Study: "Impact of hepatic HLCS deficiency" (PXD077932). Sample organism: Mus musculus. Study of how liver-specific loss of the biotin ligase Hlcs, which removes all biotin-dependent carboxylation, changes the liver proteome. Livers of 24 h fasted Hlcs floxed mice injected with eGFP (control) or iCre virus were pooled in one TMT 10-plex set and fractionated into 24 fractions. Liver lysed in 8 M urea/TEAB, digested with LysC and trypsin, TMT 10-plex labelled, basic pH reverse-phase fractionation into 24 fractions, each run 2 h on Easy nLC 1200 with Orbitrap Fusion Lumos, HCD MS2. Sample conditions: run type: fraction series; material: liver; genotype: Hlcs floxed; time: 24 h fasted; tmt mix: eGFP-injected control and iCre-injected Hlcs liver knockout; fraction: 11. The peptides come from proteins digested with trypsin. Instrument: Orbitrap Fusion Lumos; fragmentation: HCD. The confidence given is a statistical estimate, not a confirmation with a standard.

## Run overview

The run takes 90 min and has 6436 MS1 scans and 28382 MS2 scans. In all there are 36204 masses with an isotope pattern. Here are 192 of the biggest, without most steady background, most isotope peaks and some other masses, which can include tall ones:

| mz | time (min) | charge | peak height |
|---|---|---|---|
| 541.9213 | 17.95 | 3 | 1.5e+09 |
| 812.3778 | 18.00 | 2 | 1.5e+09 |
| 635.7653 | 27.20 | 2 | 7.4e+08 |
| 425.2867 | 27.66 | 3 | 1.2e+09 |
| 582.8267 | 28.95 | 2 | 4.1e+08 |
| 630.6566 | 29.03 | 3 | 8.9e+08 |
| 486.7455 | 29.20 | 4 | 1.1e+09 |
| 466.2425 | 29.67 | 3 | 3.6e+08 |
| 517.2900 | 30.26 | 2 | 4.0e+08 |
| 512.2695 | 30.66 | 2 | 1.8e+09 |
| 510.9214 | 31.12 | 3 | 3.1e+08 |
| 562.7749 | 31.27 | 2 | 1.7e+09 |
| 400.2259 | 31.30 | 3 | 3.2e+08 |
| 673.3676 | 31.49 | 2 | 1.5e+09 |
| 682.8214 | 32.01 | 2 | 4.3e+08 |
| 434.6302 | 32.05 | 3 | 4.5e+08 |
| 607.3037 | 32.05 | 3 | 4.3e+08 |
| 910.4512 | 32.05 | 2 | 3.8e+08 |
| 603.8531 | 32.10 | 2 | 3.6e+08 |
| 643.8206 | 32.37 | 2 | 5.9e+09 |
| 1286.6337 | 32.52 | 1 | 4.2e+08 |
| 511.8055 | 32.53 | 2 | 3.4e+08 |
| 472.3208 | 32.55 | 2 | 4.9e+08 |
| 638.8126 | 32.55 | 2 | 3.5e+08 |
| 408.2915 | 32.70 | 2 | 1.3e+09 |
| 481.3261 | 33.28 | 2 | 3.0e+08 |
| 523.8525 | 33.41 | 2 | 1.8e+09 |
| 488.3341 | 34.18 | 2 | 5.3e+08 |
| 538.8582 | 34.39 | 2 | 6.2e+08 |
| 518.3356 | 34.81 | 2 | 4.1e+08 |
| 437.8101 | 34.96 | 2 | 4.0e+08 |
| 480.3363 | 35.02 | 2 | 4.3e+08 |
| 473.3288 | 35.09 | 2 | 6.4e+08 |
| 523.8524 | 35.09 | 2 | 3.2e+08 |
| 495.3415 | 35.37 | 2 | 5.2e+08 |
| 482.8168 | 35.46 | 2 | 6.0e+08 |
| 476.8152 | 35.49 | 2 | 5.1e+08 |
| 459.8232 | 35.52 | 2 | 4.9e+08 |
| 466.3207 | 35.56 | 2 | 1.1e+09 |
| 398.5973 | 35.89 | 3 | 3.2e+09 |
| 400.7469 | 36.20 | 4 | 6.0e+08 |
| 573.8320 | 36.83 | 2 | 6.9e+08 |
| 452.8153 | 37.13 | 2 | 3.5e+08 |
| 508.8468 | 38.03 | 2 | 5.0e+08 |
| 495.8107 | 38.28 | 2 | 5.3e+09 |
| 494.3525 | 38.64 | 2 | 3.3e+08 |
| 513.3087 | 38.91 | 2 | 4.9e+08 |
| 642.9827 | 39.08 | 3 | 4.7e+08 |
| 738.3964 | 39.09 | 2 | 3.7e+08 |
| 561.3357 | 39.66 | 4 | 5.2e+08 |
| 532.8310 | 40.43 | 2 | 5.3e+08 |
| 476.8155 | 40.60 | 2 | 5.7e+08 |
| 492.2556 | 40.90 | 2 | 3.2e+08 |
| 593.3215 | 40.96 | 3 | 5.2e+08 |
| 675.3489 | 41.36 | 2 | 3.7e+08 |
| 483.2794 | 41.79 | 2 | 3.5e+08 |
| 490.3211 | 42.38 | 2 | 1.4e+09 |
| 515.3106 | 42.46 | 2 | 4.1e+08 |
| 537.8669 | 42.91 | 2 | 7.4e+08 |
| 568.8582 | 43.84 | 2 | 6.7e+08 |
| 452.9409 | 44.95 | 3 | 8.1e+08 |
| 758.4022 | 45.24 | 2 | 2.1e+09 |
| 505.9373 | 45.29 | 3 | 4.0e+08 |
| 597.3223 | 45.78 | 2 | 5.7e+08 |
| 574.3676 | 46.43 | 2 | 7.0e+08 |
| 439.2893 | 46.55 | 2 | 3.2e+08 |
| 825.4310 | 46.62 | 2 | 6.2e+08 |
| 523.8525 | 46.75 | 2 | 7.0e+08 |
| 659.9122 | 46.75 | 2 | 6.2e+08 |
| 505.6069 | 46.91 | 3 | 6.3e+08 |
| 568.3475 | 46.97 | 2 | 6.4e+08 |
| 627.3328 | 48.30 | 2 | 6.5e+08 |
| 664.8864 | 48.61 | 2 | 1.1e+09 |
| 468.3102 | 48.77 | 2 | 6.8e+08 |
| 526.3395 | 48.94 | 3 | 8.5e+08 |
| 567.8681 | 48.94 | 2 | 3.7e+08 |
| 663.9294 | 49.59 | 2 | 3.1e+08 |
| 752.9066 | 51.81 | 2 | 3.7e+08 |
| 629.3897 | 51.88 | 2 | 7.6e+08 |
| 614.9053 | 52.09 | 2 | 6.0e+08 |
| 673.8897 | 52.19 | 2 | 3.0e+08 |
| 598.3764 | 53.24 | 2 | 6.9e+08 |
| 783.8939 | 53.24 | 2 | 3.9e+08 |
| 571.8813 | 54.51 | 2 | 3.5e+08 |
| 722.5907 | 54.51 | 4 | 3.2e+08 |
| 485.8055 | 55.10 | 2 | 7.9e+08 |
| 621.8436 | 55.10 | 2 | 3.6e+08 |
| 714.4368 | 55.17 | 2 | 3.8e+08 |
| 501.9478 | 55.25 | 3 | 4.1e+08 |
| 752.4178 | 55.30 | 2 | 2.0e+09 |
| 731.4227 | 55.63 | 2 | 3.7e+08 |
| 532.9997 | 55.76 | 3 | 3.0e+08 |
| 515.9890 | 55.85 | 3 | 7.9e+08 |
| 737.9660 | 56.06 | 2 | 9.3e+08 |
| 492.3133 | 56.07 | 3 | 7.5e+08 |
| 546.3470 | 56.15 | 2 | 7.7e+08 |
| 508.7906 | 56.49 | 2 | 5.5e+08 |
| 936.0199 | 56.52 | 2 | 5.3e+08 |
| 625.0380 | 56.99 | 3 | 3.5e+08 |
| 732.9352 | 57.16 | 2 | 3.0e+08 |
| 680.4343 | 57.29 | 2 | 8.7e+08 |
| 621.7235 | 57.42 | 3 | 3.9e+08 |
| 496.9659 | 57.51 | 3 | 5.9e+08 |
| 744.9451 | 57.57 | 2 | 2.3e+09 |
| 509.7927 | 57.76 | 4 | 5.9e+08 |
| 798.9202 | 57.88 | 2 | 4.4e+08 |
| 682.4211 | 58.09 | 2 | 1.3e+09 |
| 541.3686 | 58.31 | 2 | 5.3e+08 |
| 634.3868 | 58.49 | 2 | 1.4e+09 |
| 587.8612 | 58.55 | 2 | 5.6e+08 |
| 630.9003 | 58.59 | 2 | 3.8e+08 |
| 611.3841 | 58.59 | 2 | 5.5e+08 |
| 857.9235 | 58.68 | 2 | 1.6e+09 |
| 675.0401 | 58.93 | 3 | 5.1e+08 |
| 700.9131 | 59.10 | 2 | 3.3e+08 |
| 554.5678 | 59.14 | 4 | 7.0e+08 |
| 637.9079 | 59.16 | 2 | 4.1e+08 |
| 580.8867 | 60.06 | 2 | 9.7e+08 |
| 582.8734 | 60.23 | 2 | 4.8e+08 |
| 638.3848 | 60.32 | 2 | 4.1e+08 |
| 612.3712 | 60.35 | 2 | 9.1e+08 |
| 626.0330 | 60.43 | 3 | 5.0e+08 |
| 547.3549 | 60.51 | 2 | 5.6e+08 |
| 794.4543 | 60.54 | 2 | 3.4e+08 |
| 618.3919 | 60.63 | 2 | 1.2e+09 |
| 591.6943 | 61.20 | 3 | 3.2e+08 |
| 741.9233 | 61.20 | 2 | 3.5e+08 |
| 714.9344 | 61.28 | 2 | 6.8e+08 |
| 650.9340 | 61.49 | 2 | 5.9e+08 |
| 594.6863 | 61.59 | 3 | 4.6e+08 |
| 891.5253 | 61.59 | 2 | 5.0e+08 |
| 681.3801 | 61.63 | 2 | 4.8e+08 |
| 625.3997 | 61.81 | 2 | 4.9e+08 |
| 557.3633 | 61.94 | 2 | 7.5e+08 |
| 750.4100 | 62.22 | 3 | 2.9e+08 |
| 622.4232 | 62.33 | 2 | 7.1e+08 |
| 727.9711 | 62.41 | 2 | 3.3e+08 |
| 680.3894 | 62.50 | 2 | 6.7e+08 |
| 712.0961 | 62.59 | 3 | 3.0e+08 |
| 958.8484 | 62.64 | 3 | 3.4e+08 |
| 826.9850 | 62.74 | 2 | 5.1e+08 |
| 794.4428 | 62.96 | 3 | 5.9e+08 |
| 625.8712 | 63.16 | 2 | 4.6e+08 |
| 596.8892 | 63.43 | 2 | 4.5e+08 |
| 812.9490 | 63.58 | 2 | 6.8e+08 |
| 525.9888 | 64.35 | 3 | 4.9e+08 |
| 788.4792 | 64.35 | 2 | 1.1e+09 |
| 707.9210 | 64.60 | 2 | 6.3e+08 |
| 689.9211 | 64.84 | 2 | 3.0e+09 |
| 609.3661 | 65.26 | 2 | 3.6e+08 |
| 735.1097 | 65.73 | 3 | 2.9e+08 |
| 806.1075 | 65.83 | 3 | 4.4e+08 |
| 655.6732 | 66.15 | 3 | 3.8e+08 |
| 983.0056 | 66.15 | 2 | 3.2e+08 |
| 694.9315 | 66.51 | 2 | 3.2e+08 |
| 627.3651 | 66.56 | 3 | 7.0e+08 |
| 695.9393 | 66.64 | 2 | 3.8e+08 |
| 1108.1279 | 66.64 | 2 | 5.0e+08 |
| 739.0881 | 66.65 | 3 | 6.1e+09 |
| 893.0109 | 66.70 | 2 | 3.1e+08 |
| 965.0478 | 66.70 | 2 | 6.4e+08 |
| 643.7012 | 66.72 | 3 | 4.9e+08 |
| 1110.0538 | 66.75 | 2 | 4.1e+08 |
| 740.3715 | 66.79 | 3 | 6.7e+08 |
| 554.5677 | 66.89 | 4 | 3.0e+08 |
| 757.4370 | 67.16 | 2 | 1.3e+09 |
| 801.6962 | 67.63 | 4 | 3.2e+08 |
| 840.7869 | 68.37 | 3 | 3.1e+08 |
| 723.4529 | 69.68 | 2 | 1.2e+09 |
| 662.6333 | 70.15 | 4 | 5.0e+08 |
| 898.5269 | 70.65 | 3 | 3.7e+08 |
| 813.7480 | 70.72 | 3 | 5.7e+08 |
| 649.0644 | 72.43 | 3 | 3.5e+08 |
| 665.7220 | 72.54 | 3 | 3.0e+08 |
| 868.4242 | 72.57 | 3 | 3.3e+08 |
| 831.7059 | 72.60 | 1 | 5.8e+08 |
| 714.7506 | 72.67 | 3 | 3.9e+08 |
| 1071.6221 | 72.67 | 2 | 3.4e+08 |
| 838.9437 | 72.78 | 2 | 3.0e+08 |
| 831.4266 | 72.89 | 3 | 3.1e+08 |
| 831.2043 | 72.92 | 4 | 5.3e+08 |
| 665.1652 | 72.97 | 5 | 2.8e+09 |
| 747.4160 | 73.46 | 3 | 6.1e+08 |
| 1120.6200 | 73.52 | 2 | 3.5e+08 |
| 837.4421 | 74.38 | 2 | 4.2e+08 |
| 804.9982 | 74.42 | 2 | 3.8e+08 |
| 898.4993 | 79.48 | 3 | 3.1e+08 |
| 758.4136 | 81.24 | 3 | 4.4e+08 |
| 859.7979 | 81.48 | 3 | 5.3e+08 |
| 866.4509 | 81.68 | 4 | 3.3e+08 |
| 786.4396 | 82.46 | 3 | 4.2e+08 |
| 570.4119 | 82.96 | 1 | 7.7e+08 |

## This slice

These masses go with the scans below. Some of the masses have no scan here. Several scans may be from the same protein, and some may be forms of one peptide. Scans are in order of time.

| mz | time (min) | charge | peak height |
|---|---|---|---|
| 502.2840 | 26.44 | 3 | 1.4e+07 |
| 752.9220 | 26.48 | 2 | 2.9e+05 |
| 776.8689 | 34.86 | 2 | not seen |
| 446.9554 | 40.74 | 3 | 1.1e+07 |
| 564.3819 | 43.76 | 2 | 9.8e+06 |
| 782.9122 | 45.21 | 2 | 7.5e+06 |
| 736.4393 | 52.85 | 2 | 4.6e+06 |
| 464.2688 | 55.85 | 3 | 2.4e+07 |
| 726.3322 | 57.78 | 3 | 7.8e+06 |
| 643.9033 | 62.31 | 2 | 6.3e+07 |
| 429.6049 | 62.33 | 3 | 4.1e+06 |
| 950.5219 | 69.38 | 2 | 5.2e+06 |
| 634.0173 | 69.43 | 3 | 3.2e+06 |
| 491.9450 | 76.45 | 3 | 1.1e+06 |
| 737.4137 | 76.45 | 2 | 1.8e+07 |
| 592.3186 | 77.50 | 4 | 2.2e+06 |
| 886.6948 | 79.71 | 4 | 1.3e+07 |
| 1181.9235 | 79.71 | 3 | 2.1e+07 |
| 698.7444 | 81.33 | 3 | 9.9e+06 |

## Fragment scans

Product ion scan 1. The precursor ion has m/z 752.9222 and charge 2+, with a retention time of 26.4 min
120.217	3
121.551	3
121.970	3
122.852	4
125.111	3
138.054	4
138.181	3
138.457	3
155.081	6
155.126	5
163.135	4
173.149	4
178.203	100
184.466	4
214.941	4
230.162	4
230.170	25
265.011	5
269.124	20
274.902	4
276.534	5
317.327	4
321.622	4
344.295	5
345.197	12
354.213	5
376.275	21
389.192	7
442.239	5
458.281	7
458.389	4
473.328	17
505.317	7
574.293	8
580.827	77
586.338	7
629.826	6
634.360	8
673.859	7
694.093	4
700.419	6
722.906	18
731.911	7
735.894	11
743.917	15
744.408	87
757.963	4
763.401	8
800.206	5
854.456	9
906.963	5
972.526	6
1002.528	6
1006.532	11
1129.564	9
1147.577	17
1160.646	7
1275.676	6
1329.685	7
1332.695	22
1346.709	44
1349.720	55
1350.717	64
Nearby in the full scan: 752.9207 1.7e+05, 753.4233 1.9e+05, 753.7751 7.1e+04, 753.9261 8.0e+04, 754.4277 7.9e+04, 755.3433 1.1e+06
Assignment: [TMT6plex]-DIQREEEK[TMT6plex], 99%
From: Charged multivesicular body protein 3 (Chmp3, Q9CQ10)
Fragment annotation: 376.275 [y1], 505.317 [y2], 634.360 [y3], 763.401 [y4], 1160.646 [y7], 580.827 [y7^2], 345.197 [b1], 458.281 [b2], 586.338 [b3], 1129.564 [b7], 854.456 [b5-NH3], 743.917 [precursor-H2O^2], 744.408 [precursor-NH3^2], 230.170 [cleaved tag]

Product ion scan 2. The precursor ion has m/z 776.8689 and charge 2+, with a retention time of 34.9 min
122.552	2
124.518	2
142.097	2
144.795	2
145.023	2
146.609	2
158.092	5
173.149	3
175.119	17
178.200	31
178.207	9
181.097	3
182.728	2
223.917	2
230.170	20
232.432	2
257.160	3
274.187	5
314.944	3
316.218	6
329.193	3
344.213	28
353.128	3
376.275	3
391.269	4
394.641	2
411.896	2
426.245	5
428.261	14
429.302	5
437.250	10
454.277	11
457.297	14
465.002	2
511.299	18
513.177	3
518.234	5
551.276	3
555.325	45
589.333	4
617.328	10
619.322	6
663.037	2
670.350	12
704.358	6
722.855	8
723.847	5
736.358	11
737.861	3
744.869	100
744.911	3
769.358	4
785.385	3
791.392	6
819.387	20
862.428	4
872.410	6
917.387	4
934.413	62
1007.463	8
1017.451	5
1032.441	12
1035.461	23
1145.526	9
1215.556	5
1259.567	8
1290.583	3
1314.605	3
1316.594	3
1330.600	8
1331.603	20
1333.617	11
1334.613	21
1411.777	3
Assignment: [TMT6plex]-NLC[Carbamidomethyl]SDDTPM[Oxidation]VR, 99%
From: Serine/threonine-protein phosphatase 2A 65 kDa regulatory subunit A alpha isoform (Ppp2r1a, Q76MZ3)
Fragment annotation: 175.119 [y1], 274.187 [y2], 619.322 [y5], 344.213 [b1], 457.297 [b2], 617.328 [b3], 704.358 [b4], 819.387 [b5], 934.413 [b6], 1035.461 [b7], 158.092 [y1-NH3], 257.160 [y2-NH3], 454.277 [y4-CH4SO], 555.325 [y5-CH4SO], 670.350 [y6-CH4SO], 872.410 [y8-CH4SO], 1032.441 [y9-CH4SO], 1145.526 [y10-CH4SO], 917.387 [b6-NH3], 1017.451 [b7-H2O], 1215.556 [b9-CH4SO], 316.218 [a1], 429.302 [a2], 589.333 [a3], 791.392 [a5], 1007.463 [a7], 744.869 [precursor-CH4SO^2], 230.170 [cleaved tag]

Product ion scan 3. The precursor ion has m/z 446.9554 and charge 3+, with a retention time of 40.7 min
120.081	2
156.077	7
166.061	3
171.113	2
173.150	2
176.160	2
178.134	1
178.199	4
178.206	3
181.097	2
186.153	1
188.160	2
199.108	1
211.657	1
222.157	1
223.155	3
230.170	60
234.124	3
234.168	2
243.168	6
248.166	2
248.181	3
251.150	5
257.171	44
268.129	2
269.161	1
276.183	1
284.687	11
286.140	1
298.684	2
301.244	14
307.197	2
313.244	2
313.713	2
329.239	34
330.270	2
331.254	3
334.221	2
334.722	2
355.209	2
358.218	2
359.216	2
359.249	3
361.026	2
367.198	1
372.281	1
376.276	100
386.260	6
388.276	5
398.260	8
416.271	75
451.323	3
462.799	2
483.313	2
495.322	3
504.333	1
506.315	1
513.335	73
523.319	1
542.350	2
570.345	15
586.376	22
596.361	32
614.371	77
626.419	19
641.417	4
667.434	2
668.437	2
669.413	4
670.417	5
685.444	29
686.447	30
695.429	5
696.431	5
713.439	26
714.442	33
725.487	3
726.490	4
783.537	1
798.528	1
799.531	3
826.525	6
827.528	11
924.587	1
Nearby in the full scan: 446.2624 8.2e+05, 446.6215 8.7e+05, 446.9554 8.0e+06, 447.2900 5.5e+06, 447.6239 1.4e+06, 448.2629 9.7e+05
Assignment: [TMT6plex]-VSPTVLHK[TMT6plex], 99%
From: Glycerophosphocholine phosphodiesterase GPCPD1 (Gpcpd1, Q8C0L9)
Fragment annotation: 376.276 [y1], 513.335 [y2], 257.171 [y2^2], 626.419 [y3], 313.713 [y3^2], 725.487 [y4], 276.183 [y5^3], 329.239 [b1], 416.271 [b2], 614.371 [b4], 713.439 [b5], 826.525 [b6], 359.249 [y1-NH3], 495.322 [y2-H2O], 398.260 [b2-H2O], 596.361 [b4-H2O], 695.429 [b5-H2O], 301.244 [a1], 388.276 [a2], 586.376 [a4], 685.444 [a5], 798.528 [a6], 171.113 [int(PT-CO)], 181.097 [int(PT-H2O)], 199.108 [int(PT)], 223.155 [int(LH-CO)], 251.150 [int(LH)], 268.129 [int(SPT-H2O)], 286.140 [int(SPT)], 230.170 [cleaved tag]

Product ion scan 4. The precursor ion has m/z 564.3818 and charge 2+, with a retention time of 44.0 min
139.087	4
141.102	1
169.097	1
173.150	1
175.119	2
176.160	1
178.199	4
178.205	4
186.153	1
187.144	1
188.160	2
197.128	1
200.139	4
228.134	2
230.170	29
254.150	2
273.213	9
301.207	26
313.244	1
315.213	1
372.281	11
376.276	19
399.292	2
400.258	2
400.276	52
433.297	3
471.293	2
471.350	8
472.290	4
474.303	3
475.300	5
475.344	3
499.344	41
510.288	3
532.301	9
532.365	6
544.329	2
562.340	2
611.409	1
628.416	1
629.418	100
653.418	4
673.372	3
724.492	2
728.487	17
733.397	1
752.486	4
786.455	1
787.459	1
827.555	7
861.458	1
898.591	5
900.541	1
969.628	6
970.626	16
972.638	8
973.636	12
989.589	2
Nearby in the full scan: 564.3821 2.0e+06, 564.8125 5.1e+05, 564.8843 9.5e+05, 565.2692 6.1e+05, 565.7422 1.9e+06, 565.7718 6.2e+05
Assignment: [TMT6plex]-AVVPGVK[TMT6plex], 99%
From: Endoplasmic reticulum membrane protein complex subunit 7 (Emc7, Q9EP72)
Fragment annotation: 376.276 [y1], 475.344 [y2], 532.365 [y3], 629.418 [y4], 315.213 [y4^2], 728.487 [y5], 827.555 [y6], 301.207 [b1], 400.276 [b2], 499.344 [b3], 653.418 [b5], 752.486 [b6], 611.409 [y4-H2O], 273.213 [a1], 372.281 [a2], 471.350 [a3], 724.492 [a6], 197.128 [int(VP)], 254.150 [int(VPG)], 230.170 [cleaved tag]

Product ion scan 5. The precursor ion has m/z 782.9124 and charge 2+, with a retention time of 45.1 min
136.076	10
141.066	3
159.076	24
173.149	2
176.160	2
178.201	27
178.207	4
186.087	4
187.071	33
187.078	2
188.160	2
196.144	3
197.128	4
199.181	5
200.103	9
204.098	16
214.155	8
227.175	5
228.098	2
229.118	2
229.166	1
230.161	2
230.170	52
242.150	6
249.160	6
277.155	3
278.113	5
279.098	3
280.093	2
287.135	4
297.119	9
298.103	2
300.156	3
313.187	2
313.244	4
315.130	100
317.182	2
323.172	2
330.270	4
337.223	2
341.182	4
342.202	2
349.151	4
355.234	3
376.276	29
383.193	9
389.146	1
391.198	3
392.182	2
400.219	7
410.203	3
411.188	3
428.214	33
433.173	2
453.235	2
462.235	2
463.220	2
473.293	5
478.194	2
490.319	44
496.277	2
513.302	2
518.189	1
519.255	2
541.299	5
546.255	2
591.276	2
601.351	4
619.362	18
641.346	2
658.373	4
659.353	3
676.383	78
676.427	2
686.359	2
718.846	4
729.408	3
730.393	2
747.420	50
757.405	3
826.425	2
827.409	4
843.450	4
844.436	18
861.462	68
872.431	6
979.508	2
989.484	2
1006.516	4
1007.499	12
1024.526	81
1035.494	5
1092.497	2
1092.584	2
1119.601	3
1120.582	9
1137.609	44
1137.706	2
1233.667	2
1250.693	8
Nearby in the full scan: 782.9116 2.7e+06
Assignment: DAQILYNAGENK[TMT6plex], 99%
From: Annexin A3 (Anxa3, O35639)
Fragment annotation: 376.276 [y1], 490.319 [y2], 619.362 [y3], 676.383 [y4], 747.420 [y5], 861.462 [y6], 1024.526 [y7], 1137.609 [y8], 1250.693 [y9], 187.071 [b2], 315.130 [b3], 428.214 [b4], 541.299 [b5], 473.293 [y2-NH3], 601.351 [y3-H2O], 658.373 [y4-H2O], 659.353 [y4-NH3], 729.408 [y5-H2O], 730.393 [y5-NH3], 843.450 [y6-H2O], 844.436 [y6-NH3], 1006.516 [y7-H2O], 1007.499 [y7-NH3], 1119.601 [y8-H2O], 1120.582 [y8-NH3], 1233.667 [y9-NH3], 297.119 [b3-H2O], 298.103 [b3-NH3], 410.203 [b4-H2O], 411.188 [b4-NH3], 159.076 [a2], 287.135 [a3], 400.219 [a4], 513.302 [a5], 186.087 [int(NA)], 199.181 [int(IL-CO)], 200.103 [int(AQ)], 214.155 [int(QI-CO)], 227.175 [int(IL)], 242.150 [int(QI)], 249.160 [int(LY-CO)], 277.155 [int(LY)], 278.113 [int(YN)], 313.187 [int(AQI)], 349.151 [int(YNA)], 355.234 [int(QIL)], 391.198 [int(LYN)], 462.235 [int(LYNA)], 136.076 [Imm-Y], 230.170 [cleaved tag]

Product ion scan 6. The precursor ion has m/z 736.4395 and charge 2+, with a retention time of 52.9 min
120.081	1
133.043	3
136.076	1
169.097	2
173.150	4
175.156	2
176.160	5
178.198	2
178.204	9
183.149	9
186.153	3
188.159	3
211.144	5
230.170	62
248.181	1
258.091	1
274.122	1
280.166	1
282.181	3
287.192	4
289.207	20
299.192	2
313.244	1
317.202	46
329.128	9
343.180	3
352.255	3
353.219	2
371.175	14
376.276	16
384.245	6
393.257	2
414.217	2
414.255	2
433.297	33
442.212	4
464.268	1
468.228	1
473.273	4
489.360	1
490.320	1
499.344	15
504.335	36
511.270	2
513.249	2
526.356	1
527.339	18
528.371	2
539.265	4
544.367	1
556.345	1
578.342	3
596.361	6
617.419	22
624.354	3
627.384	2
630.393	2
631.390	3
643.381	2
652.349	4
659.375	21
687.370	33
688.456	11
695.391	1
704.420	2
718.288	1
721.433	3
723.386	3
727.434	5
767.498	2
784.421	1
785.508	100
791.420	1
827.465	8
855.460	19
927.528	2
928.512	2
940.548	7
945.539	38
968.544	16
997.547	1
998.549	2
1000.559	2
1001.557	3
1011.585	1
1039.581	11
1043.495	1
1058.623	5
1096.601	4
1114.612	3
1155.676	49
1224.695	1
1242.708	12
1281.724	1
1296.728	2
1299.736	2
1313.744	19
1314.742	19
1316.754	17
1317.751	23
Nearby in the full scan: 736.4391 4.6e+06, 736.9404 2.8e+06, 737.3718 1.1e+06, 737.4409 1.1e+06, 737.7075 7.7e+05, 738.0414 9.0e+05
Assignment: [TMT6plex]-SPIC[Carbamidomethyl]PALAGK[TMT6plex], 99%
From: NAD-dependent protein deacylase sirtuin-5, mitochondrial (Sirt5, Q8K2C6)
Fragment annotation: 376.276 [y1], 433.297 [y2], 504.335 [y3], 617.419 [y4], 688.456 [y5], 785.508 [y6], 393.257 [y6^2], 945.539 [y7], 473.273 [y7^2], 1058.623 [y8], 1155.676 [y9], 578.342 [y9^2], 317.202 [b1], 414.255 [b2], 527.339 [b3], 687.370 [b4], 784.421 [b5], 855.460 [b6], 968.544 [b7], 1039.581 [b8], 1096.601 [b9], 928.512 [y7-NH3], 289.207 [a1], 499.344 [a3], 659.375 [a4], 827.465 [a6], 940.548 [a7], 1011.585 [a8], 727.434 [precursor-H2O^2], 169.097 [int(PA)], 183.149 [int(PI-CO)], 211.144 [int(PI)], 258.091 [int(C[Carbamidomethyl]P)], 274.122 [int(IC[Carbamidomethyl])], 282.181 [int(PAL)], 329.128 [int(C[Carbamidomethyl]PA)], 353.219 [int(PALA)], 371.175 [int(PIC[Carbamidomethyl])], 442.212 [int(IC[Carbamidomethyl]PA)], 468.228 [int(PIC[Carbamidomethyl]P)], 539.265 [int(PIC[Carbamidomethyl]PA)], 652.349 [int(PIC[Carbamidomethyl]PAL)], 133.043 [Imm-C(cam)], 230.170 [cleaved tag]

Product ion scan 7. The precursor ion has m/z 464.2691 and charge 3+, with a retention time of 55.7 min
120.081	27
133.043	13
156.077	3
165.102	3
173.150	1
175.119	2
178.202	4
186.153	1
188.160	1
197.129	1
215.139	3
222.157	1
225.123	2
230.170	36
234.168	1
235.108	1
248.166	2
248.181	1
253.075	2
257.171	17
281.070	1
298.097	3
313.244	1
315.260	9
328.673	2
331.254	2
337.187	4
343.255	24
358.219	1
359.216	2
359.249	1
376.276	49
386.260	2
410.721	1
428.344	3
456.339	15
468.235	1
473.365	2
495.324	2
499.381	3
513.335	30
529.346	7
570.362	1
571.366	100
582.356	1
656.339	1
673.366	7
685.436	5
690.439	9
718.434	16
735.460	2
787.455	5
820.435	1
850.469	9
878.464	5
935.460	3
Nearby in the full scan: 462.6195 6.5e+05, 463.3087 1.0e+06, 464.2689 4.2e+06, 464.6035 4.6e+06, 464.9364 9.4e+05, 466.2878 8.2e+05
Assignment: [TMT6plex]-LIDFC[Carbamidomethyl]HK[TMT6plex], 99%
From: 1,5-anhydro-D-fructose reductase (Akr1e2, Q9DCT1)
Fragment annotation: 376.276 [y1], 513.335 [y2], 257.171 [y2^2], 673.366 [y3], 337.187 [y3^2], 820.435 [y4], 410.721 [y4^2], 935.460 [y5], 468.235 [y5^2], 343.255 [b1], 456.339 [b2], 571.366 [b3], 718.434 [b4], 878.464 [b5], 359.249 [y1-NH3], 495.324 [y2-H2O], 656.339 [y3-NH3], 328.673 [y3-NH3^2], 315.260 [a1], 428.344 [a2], 690.439 [a4], 850.469 [a5], 298.097 [int(C[Carbamidomethyl]H)], 120.081 [Imm-F], 133.043 [Imm-C(cam)], 230.170 [cleaved tag]

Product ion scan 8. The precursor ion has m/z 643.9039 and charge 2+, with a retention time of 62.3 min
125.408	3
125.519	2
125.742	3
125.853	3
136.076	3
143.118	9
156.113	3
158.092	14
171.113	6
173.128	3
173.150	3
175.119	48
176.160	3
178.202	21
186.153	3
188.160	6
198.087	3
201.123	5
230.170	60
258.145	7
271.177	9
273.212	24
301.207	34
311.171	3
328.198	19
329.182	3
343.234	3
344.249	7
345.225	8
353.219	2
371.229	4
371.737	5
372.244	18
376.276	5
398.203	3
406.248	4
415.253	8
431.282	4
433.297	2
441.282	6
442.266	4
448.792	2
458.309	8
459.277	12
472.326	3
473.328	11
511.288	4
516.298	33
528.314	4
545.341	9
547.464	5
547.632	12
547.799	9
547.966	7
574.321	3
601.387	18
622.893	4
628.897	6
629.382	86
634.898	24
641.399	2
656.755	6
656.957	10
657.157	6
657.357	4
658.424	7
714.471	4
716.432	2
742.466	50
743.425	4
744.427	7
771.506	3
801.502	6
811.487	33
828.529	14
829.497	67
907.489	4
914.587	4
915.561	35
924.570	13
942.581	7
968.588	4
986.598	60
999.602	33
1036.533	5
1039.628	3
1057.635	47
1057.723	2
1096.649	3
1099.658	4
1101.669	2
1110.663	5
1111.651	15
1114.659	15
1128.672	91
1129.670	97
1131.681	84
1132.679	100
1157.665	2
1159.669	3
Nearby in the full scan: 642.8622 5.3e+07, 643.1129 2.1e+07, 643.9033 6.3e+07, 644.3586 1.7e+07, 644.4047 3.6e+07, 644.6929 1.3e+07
Assignment: [TMT6plex]-AASGLLSIGLR, 99%
From: Medium-chain acyl-CoA ligase ACSF2, mitochondrial (Acsf2, Q8VCW8)
Fragment annotation: 175.119 [y1], 345.225 [y3], 458.309 [y4], 545.341 [y5], 658.424 [y6], 771.506 [y7], 828.529 [y8], 915.561 [y9], 986.598 [y10], 301.207 [b1], 372.244 [b2], 459.277 [b3], 516.298 [b4], 629.382 [b5], 742.466 [b6], 829.497 [b7], 942.581 [b8], 999.602 [b9], 158.092 [y1-NH3], 271.177 [y2-NH3], 328.198 [y3-NH3], 441.282 [y4-NH3], 528.314 [y5-NH3], 641.399 [y6-NH3], 968.588 [y10-H2O], 811.487 [b7-H2O], 924.570 [b8-H2O], 273.212 [a1], 344.249 [a2], 431.282 [a3], 601.387 [a5], 714.471 [a6], 801.502 [a7], 914.587 [a8], 634.898 [precursor-H2O^2], 143.118 [int(GL-CO)], 171.113 [int(GL)], 173.128 [int(LS-CO)], 201.123 [int(LS)], 258.145 [int(SGL)], 329.182 [int(ASGL)], 371.229 [int(SGLL)], 230.170 [cleaved tag]
Likely interfering peptide: [TMT6plex]-ALC[Carbamidomethyl]AVYEHWVPK[TMT6plex] [z=3] - 376.276 [y1], 473.328 [y2], 574.321 [b3], 744.427 [b5], 907.489 [b6], 1036.533 [b7]

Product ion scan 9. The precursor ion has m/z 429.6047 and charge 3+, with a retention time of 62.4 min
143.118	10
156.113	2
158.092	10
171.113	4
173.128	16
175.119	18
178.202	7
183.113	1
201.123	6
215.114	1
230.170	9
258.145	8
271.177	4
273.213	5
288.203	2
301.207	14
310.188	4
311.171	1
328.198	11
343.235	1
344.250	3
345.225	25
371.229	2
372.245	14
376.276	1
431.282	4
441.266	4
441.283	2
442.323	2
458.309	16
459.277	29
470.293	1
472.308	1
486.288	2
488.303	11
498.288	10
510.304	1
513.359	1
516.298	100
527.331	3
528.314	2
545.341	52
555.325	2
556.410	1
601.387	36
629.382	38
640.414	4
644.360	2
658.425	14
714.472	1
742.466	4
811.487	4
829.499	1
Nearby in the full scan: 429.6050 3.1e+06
The same neutral mass as scan 8, at another charge and at about the same time. Recurring here: scan 8's b5, b6, b7, y1, y3, y4, y5 and y6.
Assignment: [TMT6plex]-AASGLLSIGLR, 99%
From: Medium-chain acyl-CoA ligase ACSF2, mitochondrial (Acsf2, Q8VCW8)
Fragment annotation: 175.119 [y1], 288.203 [y2], 345.225 [y3], 458.309 [y4], 545.341 [y5], 658.425 [y6], 301.207 [b1], 372.245 [b2], 459.277 [b3], 516.298 [b4], 629.382 [b5], 742.466 [b6], 829.499 [b7], 158.092 [y1-NH3], 271.177 [y2-NH3], 328.198 [y3-NH3], 441.283 [y4-NH3], 527.331 [y5-H2O], 528.314 [y5-NH3], 640.414 [y6-H2O], 441.266 [b3-H2O], 498.288 [b4-H2O], 811.487 [b7-H2O], 273.213 [a1], 344.250 [a2], 431.282 [a3], 488.303 [a4], 601.387 [a5], 714.472 [a6], 143.118 [int(GL-CO)], 171.113 [int(GL)], 173.128 [int(LS-CO)], 183.113 [int(LS-H2O)], 201.123 [int(LS)], 258.145 [int(SGL)], 371.229 [int(SGLL)], 230.170 [cleaved tag]

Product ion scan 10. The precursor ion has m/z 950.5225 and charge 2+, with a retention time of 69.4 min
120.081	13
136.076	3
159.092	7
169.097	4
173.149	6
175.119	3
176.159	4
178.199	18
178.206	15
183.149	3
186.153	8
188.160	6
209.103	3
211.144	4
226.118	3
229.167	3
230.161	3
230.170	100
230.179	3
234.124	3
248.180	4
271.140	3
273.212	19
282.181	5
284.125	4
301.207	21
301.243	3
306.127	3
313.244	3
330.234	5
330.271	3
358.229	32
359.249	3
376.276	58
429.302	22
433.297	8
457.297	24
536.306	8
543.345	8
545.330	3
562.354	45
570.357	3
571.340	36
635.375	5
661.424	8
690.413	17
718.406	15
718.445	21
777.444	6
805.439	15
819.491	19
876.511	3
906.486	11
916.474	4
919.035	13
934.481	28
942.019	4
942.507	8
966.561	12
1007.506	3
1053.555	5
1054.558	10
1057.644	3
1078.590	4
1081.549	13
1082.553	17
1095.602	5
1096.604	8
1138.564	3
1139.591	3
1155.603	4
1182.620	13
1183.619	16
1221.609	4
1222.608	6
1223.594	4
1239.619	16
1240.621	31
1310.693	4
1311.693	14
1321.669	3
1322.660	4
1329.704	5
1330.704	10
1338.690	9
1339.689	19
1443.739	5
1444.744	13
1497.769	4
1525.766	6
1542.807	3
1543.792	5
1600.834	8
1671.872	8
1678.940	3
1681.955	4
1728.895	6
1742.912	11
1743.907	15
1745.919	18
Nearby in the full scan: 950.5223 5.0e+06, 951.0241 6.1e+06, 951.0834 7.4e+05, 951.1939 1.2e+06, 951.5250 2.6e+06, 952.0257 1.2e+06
Assignment: [TMT6plex]-AGVNFSEFTGVWK[TMT6plex], 99%
From: Programmed cell death protein 6 (Pdcd6, P12815)
Fragment annotation: 376.276 [y1], 562.354 [y2], 661.424 [y3], 718.445 [y4], 819.491 [y5], 966.561 [y6], 1095.602 [y7], 1329.704 [y9], 1443.739 [y10], 1542.807 [y11], 301.207 [b1], 358.229 [b2], 457.297 [b3], 571.340 [b4], 718.406 [b5], 805.439 [b6], 934.481 [b7], 1081.549 [b8], 1239.619 [b10], 1338.690 [b11], 359.249 [y1-NH3], 545.330 [y2-NH3], 1311.693 [y9-H2O], 916.474 [b7-H2O], 1221.609 [b10-H2O], 1321.669 [b11-NH3], 273.212 [a1], 330.234 [a2], 429.302 [a3], 543.345 [a4], 690.413 [a5], 777.444 [a6], 906.486 [a7], 1053.555 [a8], 1310.693 [a11], 271.140 [int(GVN)], 120.081 [Imm-F], 159.092 [Imm-W], 230.170 [cleaved tag], 1082.553 [b8+i], 1222.608 [b10-H2O+i]

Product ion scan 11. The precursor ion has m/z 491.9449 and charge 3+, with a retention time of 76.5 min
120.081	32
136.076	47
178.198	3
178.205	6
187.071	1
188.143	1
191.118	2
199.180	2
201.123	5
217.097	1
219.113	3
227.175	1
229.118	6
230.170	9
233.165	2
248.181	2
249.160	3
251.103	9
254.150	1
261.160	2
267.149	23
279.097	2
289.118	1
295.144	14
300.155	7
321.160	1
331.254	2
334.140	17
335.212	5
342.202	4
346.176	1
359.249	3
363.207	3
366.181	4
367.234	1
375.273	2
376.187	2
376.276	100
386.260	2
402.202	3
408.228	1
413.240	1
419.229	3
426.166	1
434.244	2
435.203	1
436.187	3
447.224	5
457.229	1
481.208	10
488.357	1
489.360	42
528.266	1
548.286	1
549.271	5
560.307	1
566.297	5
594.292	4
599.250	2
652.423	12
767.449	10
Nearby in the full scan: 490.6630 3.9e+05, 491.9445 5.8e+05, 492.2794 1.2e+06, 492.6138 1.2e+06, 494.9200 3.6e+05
Assignment: FFADLLDYIK[TMT6plex], 99%
From: Hypoxanthine-guanine phosphoribosyltransferase (Hprt1, P00493)
Fragment annotation: 376.276 [y1], 489.360 [y2], 652.423 [y3], 767.449 [y4], 295.144 [b2], 366.181 [b3], 481.208 [b4], 594.292 [b5], 359.249 [y1-NH3], 267.149 [a2], 566.297 [a5], 187.071 [int(AD)], 191.118 [int(FA-CO)], 199.180 [int(LL-CO)], 201.123 [int(DL-CO)], 219.113 [int(FA)], 227.175 [int(LL)], 229.118 [int(DL)], 251.103 [int(DY-CO)], 279.097 [int(DY)], 300.155 [int(ADL)], 334.140 [int(FAD)], 342.202 [int(DLL)], 413.240 [int(ADLL)], 447.224 [int(FADL)], 457.229 [int(DLLD)], 120.081 [Imm-F], 136.076 [Imm-Y], 230.170 [cleaved tag]

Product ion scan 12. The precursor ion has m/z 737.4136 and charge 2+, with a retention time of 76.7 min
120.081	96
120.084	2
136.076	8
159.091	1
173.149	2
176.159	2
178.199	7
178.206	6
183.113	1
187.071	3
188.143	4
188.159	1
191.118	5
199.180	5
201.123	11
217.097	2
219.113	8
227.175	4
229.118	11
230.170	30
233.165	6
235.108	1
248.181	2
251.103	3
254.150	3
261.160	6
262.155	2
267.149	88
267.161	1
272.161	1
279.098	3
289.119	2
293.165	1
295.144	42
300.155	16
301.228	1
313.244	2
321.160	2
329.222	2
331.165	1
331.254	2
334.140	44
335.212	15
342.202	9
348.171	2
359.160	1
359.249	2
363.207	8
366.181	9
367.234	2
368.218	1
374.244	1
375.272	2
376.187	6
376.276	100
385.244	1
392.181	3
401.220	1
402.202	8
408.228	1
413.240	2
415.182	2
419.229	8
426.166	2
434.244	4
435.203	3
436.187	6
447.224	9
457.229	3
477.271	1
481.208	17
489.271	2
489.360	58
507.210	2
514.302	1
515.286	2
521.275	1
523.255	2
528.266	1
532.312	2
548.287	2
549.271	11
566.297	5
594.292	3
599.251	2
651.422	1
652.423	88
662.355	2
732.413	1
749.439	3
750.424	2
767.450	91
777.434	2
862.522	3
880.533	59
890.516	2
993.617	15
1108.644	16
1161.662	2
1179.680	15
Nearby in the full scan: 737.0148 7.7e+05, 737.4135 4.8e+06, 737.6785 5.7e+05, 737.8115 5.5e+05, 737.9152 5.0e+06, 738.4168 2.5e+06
The same neutral mass as scan 11, at another charge and at about the same time. Recurring here: that scan's b2, b3, b4, b5, y1, y2, y3 and y4.
Assignment: FFADLLDYIK[TMT6plex], 99%
From: Hypoxanthine-guanine phosphoribosyltransferase (Hprt1, P00493)
Fragment annotation: 376.276 [y1], 489.360 [y2], 652.423 [y3], 767.450 [y4], 880.533 [y5], 993.617 [y6], 1108.644 [y7], 1179.680 [y8], 295.144 [b2], 366.181 [b3], 481.208 [b4], 594.292 [b5], 359.249 [y1-NH3], 749.439 [y4-H2O], 750.424 [y4-NH3], 862.522 [y5-H2O], 1161.662 [y8-H2O], 348.171 [b3-H2O], 267.149 [a2], 566.297 [a5], 187.071 [int(AD)], 191.118 [int(FA-CO)], 199.180 [int(LL-CO)], 201.123 [int(DL-CO)], 219.113 [int(FA)], 227.175 [int(LL)], 229.118 [int(DL)], 251.103 [int(DY-CO)], 279.098 [int(DY)], 300.155 [int(ADL)], 334.140 [int(FAD)], 342.202 [int(DLL)], 392.181 [int(LDY)], 413.240 [int(ADLL)], 447.224 [int(FADL)], 457.229 [int(DLLD)], 120.081 [Imm-F], 136.076 [Imm-Y], 230.170 [cleaved tag]

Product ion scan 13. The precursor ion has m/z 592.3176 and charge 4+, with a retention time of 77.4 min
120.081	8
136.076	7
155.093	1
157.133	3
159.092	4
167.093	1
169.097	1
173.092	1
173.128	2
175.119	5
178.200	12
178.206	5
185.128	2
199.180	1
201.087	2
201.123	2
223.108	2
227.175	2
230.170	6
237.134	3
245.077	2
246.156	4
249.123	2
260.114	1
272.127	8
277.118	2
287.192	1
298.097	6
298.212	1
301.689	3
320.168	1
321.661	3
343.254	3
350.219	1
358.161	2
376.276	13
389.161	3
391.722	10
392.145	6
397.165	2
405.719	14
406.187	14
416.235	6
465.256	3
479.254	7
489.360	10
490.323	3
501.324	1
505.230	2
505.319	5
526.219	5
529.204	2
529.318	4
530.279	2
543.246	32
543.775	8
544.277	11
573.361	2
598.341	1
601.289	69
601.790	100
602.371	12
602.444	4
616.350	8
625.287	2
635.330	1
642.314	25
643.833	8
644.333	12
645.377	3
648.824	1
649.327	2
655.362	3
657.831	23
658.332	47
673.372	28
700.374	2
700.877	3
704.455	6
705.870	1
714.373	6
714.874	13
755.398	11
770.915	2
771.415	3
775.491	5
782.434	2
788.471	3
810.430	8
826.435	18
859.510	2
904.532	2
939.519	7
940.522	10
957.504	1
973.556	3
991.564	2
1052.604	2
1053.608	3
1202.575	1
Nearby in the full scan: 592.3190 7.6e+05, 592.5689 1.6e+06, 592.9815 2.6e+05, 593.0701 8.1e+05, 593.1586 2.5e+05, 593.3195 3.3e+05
Assignment: [TMT6plex]-GELSGHFEDLLLAIVHC[Carbamidomethyl]AR, 99%
From: Annexin A3 (Anxa3, O35639)
Fragment annotation: 175.119 [y1], 246.156 [y2], 406.187 [y3], 543.246 [y4], 272.127 [y4^2], 642.314 [y5], 321.661 [y5^2], 755.398 [y6], 826.435 [y7], 939.519 [y8], 1052.604 [y9], 287.192 [b1], 416.235 [b2], 529.318 [b3], 616.350 [b4], 673.372 [b5], 810.430 [b6], 405.719 [b6^2], 957.504 [b7], 479.254 [b7^2], 543.775 [b8^2], 601.289 [b9^2], 657.831 [b10^2], 714.373 [b11^2], 770.915 [b12^2], 389.161 [y3-NH3], 526.219 [y4-NH3], 625.287 [y5-NH3], 598.341 [b4-H2O], 655.362 [b5-H2O], 648.824 [b10-H2O^2], 501.324 [a3], 645.377 [a5], 782.434 [a6], 157.133 [int(LA-CO)], 173.128 [int(LS-CO)], 185.128 [int(LA)], 199.180 [int(LL-CO)], 201.123 [int(LS)], 227.175 [int(LL)], 237.134 [int(VH)], 245.077 [int(ED)], 249.123 [int(FE-CO)], 277.118 [int(FE)], 298.097 [int(HC[Carbamidomethyl])], 298.212 [int(LLA)], 350.219 [int(IVH)], 358.161 [int(EDL)], 392.145 [int(FED)], 397.165 [int(VHC[Carbamidomethyl])], 505.230 [int(FEDL)], 529.204 [int(HFED)], 120.081 [Imm-F], 230.170 [cleaved tag], 544.277 [b8^2+i], 601.790 [b9^2+i], 649.327 [b10-H2O^2+i], 771.415 [b12^2+i], 1053.608 [y9+i]

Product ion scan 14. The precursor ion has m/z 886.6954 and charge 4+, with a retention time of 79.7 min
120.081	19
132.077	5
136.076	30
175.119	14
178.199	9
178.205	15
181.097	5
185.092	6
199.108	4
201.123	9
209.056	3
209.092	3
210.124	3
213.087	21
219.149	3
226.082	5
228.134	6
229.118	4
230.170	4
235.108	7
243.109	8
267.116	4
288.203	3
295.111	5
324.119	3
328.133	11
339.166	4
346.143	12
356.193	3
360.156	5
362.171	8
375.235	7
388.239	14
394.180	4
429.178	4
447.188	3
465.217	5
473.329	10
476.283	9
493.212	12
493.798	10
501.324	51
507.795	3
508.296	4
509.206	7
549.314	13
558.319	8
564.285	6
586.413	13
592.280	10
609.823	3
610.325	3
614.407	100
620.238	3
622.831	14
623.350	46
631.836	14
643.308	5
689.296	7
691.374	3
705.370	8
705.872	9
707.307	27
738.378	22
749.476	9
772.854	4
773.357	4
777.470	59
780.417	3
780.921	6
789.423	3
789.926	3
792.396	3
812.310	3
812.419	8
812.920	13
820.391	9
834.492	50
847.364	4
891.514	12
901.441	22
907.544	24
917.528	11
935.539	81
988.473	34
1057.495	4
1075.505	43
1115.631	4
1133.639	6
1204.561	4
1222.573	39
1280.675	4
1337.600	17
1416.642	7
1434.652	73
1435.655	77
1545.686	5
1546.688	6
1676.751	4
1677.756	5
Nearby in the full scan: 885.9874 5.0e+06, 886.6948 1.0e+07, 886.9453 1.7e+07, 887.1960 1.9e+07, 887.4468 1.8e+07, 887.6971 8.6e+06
Assignment: [TMT6plex]-GTLLYGTPTM[Oxidation]FVDILNQPDFSSYDFTSIR, 99%
From: Medium-chain acyl-CoA ligase ACSF2, mitochondrial (Acsf2, Q8VCW8)
Fragment annotation: 175.119 [y1], 288.203 [y2], 375.235 [y3], 476.283 [y4], 623.350 [y5], 738.378 [y6], 901.441 [y7], 988.473 [y8], 1075.505 [y9], 1222.573 [y10], 1337.600 [y11], 1434.652 [y12], 1676.751 [y14], 388.239 [b2], 501.324 [b3], 614.407 [b4], 777.470 [b5], 834.492 [b6], 935.539 [b7], 1133.639 [b9], 1280.675 [b10], 1057.495 [y9-H2O], 1204.561 [y10-H2O], 1416.642 [y12-H2O], 1545.686 [y13-NH3], 772.854 [y13-H2O^2], 917.528 [b7-H2O], 1115.631 [b9-H2O], 473.329 [a3], 586.413 [a4], 749.476 [a5], 907.544 [a7], 181.097 [int(TP-H2O)], 185.092 [int(PD-CO)], 199.108 [int(TP)], 201.123 [int(SI)], 213.087 [int(PD)], 228.134 [int(LN)], 229.118 [int(DI)], 235.108 [int(FS)], 243.109 [int(NQ)], 267.116 [int(M[Oxidation]F-CO)], 295.111 [int(M[Oxidation]F)], 328.133 [int(PTM[Oxidation]-H2O)], 346.143 [int(PTM[Oxidation])], 356.193 [int(LNQ)], 360.156 [int(PDF)], 362.171 [int(FVD)], 394.180 [int(M[Oxidation]FV)], 447.188 [int(TPTM[Oxidation])], 493.212 [int(PTM[Oxidation]F)], 509.206 [int(M[Oxidation]FVD)], 592.280 [int(PTM[Oxidation]FV)], 707.307 [int(PTM[Oxidation]FVD)], 120.081 [Imm-F], 136.076 [Imm-Y], 230.170 [cleaved tag], 773.357 [y13-H2O^2+i], 1435.655 [y12+i], 1546.688 [y13-NH3+i], 1677.756 [y14+i]

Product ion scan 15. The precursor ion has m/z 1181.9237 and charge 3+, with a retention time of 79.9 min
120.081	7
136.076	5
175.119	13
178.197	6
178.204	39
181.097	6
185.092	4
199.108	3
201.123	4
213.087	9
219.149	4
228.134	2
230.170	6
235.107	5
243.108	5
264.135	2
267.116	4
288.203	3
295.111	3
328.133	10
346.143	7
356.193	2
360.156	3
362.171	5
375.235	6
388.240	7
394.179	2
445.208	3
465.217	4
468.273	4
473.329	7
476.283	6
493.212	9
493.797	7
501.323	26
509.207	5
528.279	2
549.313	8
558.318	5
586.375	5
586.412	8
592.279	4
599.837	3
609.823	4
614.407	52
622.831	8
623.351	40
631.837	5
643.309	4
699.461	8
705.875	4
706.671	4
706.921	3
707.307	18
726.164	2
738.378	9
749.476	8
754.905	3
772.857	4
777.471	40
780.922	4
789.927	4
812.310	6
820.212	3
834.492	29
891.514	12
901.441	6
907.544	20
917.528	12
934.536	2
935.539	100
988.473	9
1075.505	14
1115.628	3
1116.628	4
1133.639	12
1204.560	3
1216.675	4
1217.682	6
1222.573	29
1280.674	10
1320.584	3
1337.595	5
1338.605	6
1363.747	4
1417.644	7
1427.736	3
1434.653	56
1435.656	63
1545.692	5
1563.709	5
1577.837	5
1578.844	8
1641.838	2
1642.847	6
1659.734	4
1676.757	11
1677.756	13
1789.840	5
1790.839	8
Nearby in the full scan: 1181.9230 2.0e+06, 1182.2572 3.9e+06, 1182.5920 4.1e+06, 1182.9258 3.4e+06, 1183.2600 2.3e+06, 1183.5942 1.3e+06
The same neutral mass as scan 14, at another charge and at about the same time. Recurring here: scan 14's y6, y7, y8, y9, y10, y11, y12 and y14.
Assignment: [TMT6plex]-GTLLYGTPTM[Oxidation]FVDILNQPDFSSYDFTSIR, 99%
From: Medium-chain acyl-CoA ligase ACSF2, mitochondrial (Acsf2, Q8VCW8)
Fragment annotation: 175.119 [y1], 288.203 [y2], 375.235 [y3], 476.283 [y4], 623.351 [y5], 738.378 [y6], 901.441 [y7], 988.473 [y8], 1075.505 [y9], 1222.573 [y10], 1337.595 [y11], 1434.653 [y12], 1676.757 [y14], 1789.840 [y15], 388.240 [b2], 501.323 [b3], 614.407 [b4], 777.471 [b5], 834.492 [b6], 935.539 [b7], 1133.639 [b9], 1280.674 [b10], 1427.736 [b11], 1641.838 [b13], 1204.560 [y10-H2O], 1320.584 [y11-NH3], 1545.692 [y13-NH3], 772.857 [y13-H2O^2], 1659.734 [y14-NH3], 917.528 [b7-H2O], 1115.628 [b9-H2O], 1216.675 [b10-CH4SO], 1363.747 [b11-CH4SO], 1577.837 [b13-CH4SO], 473.329 [a3], 586.412 [a4], 749.476 [a5], 907.544 [a7], 181.097 [int(TP-H2O)], 185.092 [int(PD-CO)], 199.108 [int(TP)], 201.123 [int(SI)], 213.087 [int(PD)], 228.134 [int(LN)], 235.107 [int(FS)], 243.108 [int(NQ)], 267.116 [int(M[Oxidation]F-CO)], 295.111 [int(M[Oxidation]F)], 328.133 [int(PTM[Oxidation]-H2O)], 346.143 [int(PTM[Oxidation])], 356.193 [int(LNQ)], 360.156 [int(PDF)], 362.171 [int(FVD)], 394.179 [int(M[Oxidation]FV)], 493.212 [int(PTM[Oxidation]F)], 509.207 [int(M[Oxidation]FVD)], 592.279 [int(PTM[Oxidation]FV)], 707.307 [int(PTM[Oxidation]FVD)], 120.081 [Imm-F], 136.076 [Imm-Y], 230.170 [cleaved tag], 1116.628 [b9-H2O+i], 1338.605 [y11+i], 1435.656 [y12+i], 1578.844 [b13-CH4SO+i], 1677.756 [y14+i], 1790.839 [y15+i]

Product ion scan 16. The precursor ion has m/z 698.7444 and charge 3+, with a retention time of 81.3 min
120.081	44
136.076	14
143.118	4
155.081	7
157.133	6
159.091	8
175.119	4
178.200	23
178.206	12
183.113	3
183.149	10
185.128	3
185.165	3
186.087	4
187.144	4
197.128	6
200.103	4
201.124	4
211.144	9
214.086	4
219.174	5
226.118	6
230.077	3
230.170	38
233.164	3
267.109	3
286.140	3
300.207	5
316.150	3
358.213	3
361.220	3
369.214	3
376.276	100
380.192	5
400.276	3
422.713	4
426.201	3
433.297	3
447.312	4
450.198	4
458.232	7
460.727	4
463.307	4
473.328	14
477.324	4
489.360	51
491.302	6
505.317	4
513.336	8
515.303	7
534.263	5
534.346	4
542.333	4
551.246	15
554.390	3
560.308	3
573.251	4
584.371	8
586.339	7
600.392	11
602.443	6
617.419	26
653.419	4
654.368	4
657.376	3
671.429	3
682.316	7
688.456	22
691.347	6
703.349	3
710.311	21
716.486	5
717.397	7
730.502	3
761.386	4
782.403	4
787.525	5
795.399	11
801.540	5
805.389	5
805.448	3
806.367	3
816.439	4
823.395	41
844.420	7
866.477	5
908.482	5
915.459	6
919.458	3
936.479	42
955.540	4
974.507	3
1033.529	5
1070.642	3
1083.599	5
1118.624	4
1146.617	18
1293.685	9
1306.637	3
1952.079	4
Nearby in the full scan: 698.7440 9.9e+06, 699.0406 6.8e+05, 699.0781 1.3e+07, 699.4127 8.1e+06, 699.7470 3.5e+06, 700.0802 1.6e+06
Assignment: DNTIEHLLPLFLAQLK[TMT6plex], 99%
From: Serine/threonine-protein phosphatase 2A 65 kDa regulatory subunit A alpha isoform (Ppp2r1a, Q76MZ3)
Fragment annotation: 376.276 [y1], 489.360 [y2], 617.419 [y3], 688.456 [y4], 801.540 [y5], 230.077 [b2], 573.251 [b5], 710.311 [b6], 823.395 [b7], 936.479 [b8], 1033.529 [b9], 1146.617 [b10], 1293.685 [b11], 600.392 [y3-NH3], 671.429 [y4-NH3], 426.201 [b4-H2O], 805.389 [b7-H2O], 806.367 [b7-NH3], 919.458 [b8-NH3], 682.316 [a6], 795.399 [a7], 908.482 [a8], 1118.624 [a10], 157.133 [int(LA-CO)], 183.149 [int(LP-CO)], 185.128 [int(LA)], 200.103 [int(AQ)], 211.144 [int(LP)], 267.109 [int(EH)], 358.213 [int(PLF)], 380.192 [int(IEH)], 542.333 [int(PLFLA)], 120.081 [Imm-F], 230.170 [cleaved tag]

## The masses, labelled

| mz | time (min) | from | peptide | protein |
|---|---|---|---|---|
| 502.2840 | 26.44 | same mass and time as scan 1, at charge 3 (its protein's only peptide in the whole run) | [TMT6plex]-DIQREEEK[TMT6plex] | Chmp3 (rests on one peptide) |
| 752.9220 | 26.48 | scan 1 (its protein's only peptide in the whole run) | [TMT6plex]-DIQREEEK[TMT6plex] | Chmp3 (rests on one peptide) |
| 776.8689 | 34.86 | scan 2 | [TMT6plex]-NLC[Carbamidomethyl]SDDTPM[Oxidation]VR | Ppp2r1a |
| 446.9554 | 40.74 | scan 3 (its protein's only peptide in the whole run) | [TMT6plex]-VSPTVLHK[TMT6plex] | Gpcpd1 (rests on one peptide) |
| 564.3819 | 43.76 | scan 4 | [TMT6plex]-AVVPGVK[TMT6plex] | Emc7 |
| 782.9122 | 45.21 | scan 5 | DAQILYNAGENK[TMT6plex] | Anxa3 |
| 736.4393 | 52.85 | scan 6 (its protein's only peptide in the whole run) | [TMT6plex]-SPIC[Carbamidomethyl]PALAGK[TMT6plex] | Sirt5 (rests on one peptide) |
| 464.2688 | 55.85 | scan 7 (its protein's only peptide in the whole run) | [TMT6plex]-LIDFC[Carbamidomethyl]HK[TMT6plex] | Akr1e2 (rests on one peptide) |
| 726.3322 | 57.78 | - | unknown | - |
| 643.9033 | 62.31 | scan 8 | [TMT6plex]-AASGLLSIGLR | Acsf2 |
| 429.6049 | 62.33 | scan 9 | [TMT6plex]-AASGLLSIGLR | Acsf2 |
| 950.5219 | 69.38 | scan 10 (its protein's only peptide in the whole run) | [TMT6plex]-AGVNFSEFTGVWK[TMT6plex] | Pdcd6 (rests on one peptide) |
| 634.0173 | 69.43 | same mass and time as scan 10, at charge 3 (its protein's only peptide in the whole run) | [TMT6plex]-AGVNFSEFTGVWK[TMT6plex] | Pdcd6 (rests on one peptide) |
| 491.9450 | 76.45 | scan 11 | FFADLLDYIK[TMT6plex] | Hprt1 |
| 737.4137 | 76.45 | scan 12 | FFADLLDYIK[TMT6plex] | Hprt1 |
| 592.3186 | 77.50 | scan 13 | [TMT6plex]-GELSGHFEDLLLAIVHC[Carbamidomethyl]AR | Anxa3 |
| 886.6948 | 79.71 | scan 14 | [TMT6plex]-GTLLYGTPTM[Oxidation]FVDILNQPDFSSYDFTSIR | Acsf2 |
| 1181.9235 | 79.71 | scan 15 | [TMT6plex]-GTLLYGTPTM[Oxidation]FVDILNQPDFSSYDFTSIR | Acsf2 |
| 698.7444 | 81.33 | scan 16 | DNTIEHLLPLFLAQLK[TMT6plex] | Ppp2r1a |

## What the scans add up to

- Scans 2 and 16: 2 peptides of Serine/threonine-protein phosphatase 2A 65 kDa regulatory subunit A alpha isoform (Ppp2r1a, Q76MZ3). These scans cover residues 172-182 and 359-374 of its 589 residues.
- Scans 5 and 13: 2 peptides of Annexin A3 (Anxa3, O35639). These scans cover residues 178-189 and 230-248 of its 323 residues.
- Scans 8, 9, 14 and 15: 2 peptides of Medium-chain acyl-CoA ligase ACSF2, mitochondrial (Acsf2, Q8VCW8). These scans cover residues 112-122 and 350-378 of its 615 residues.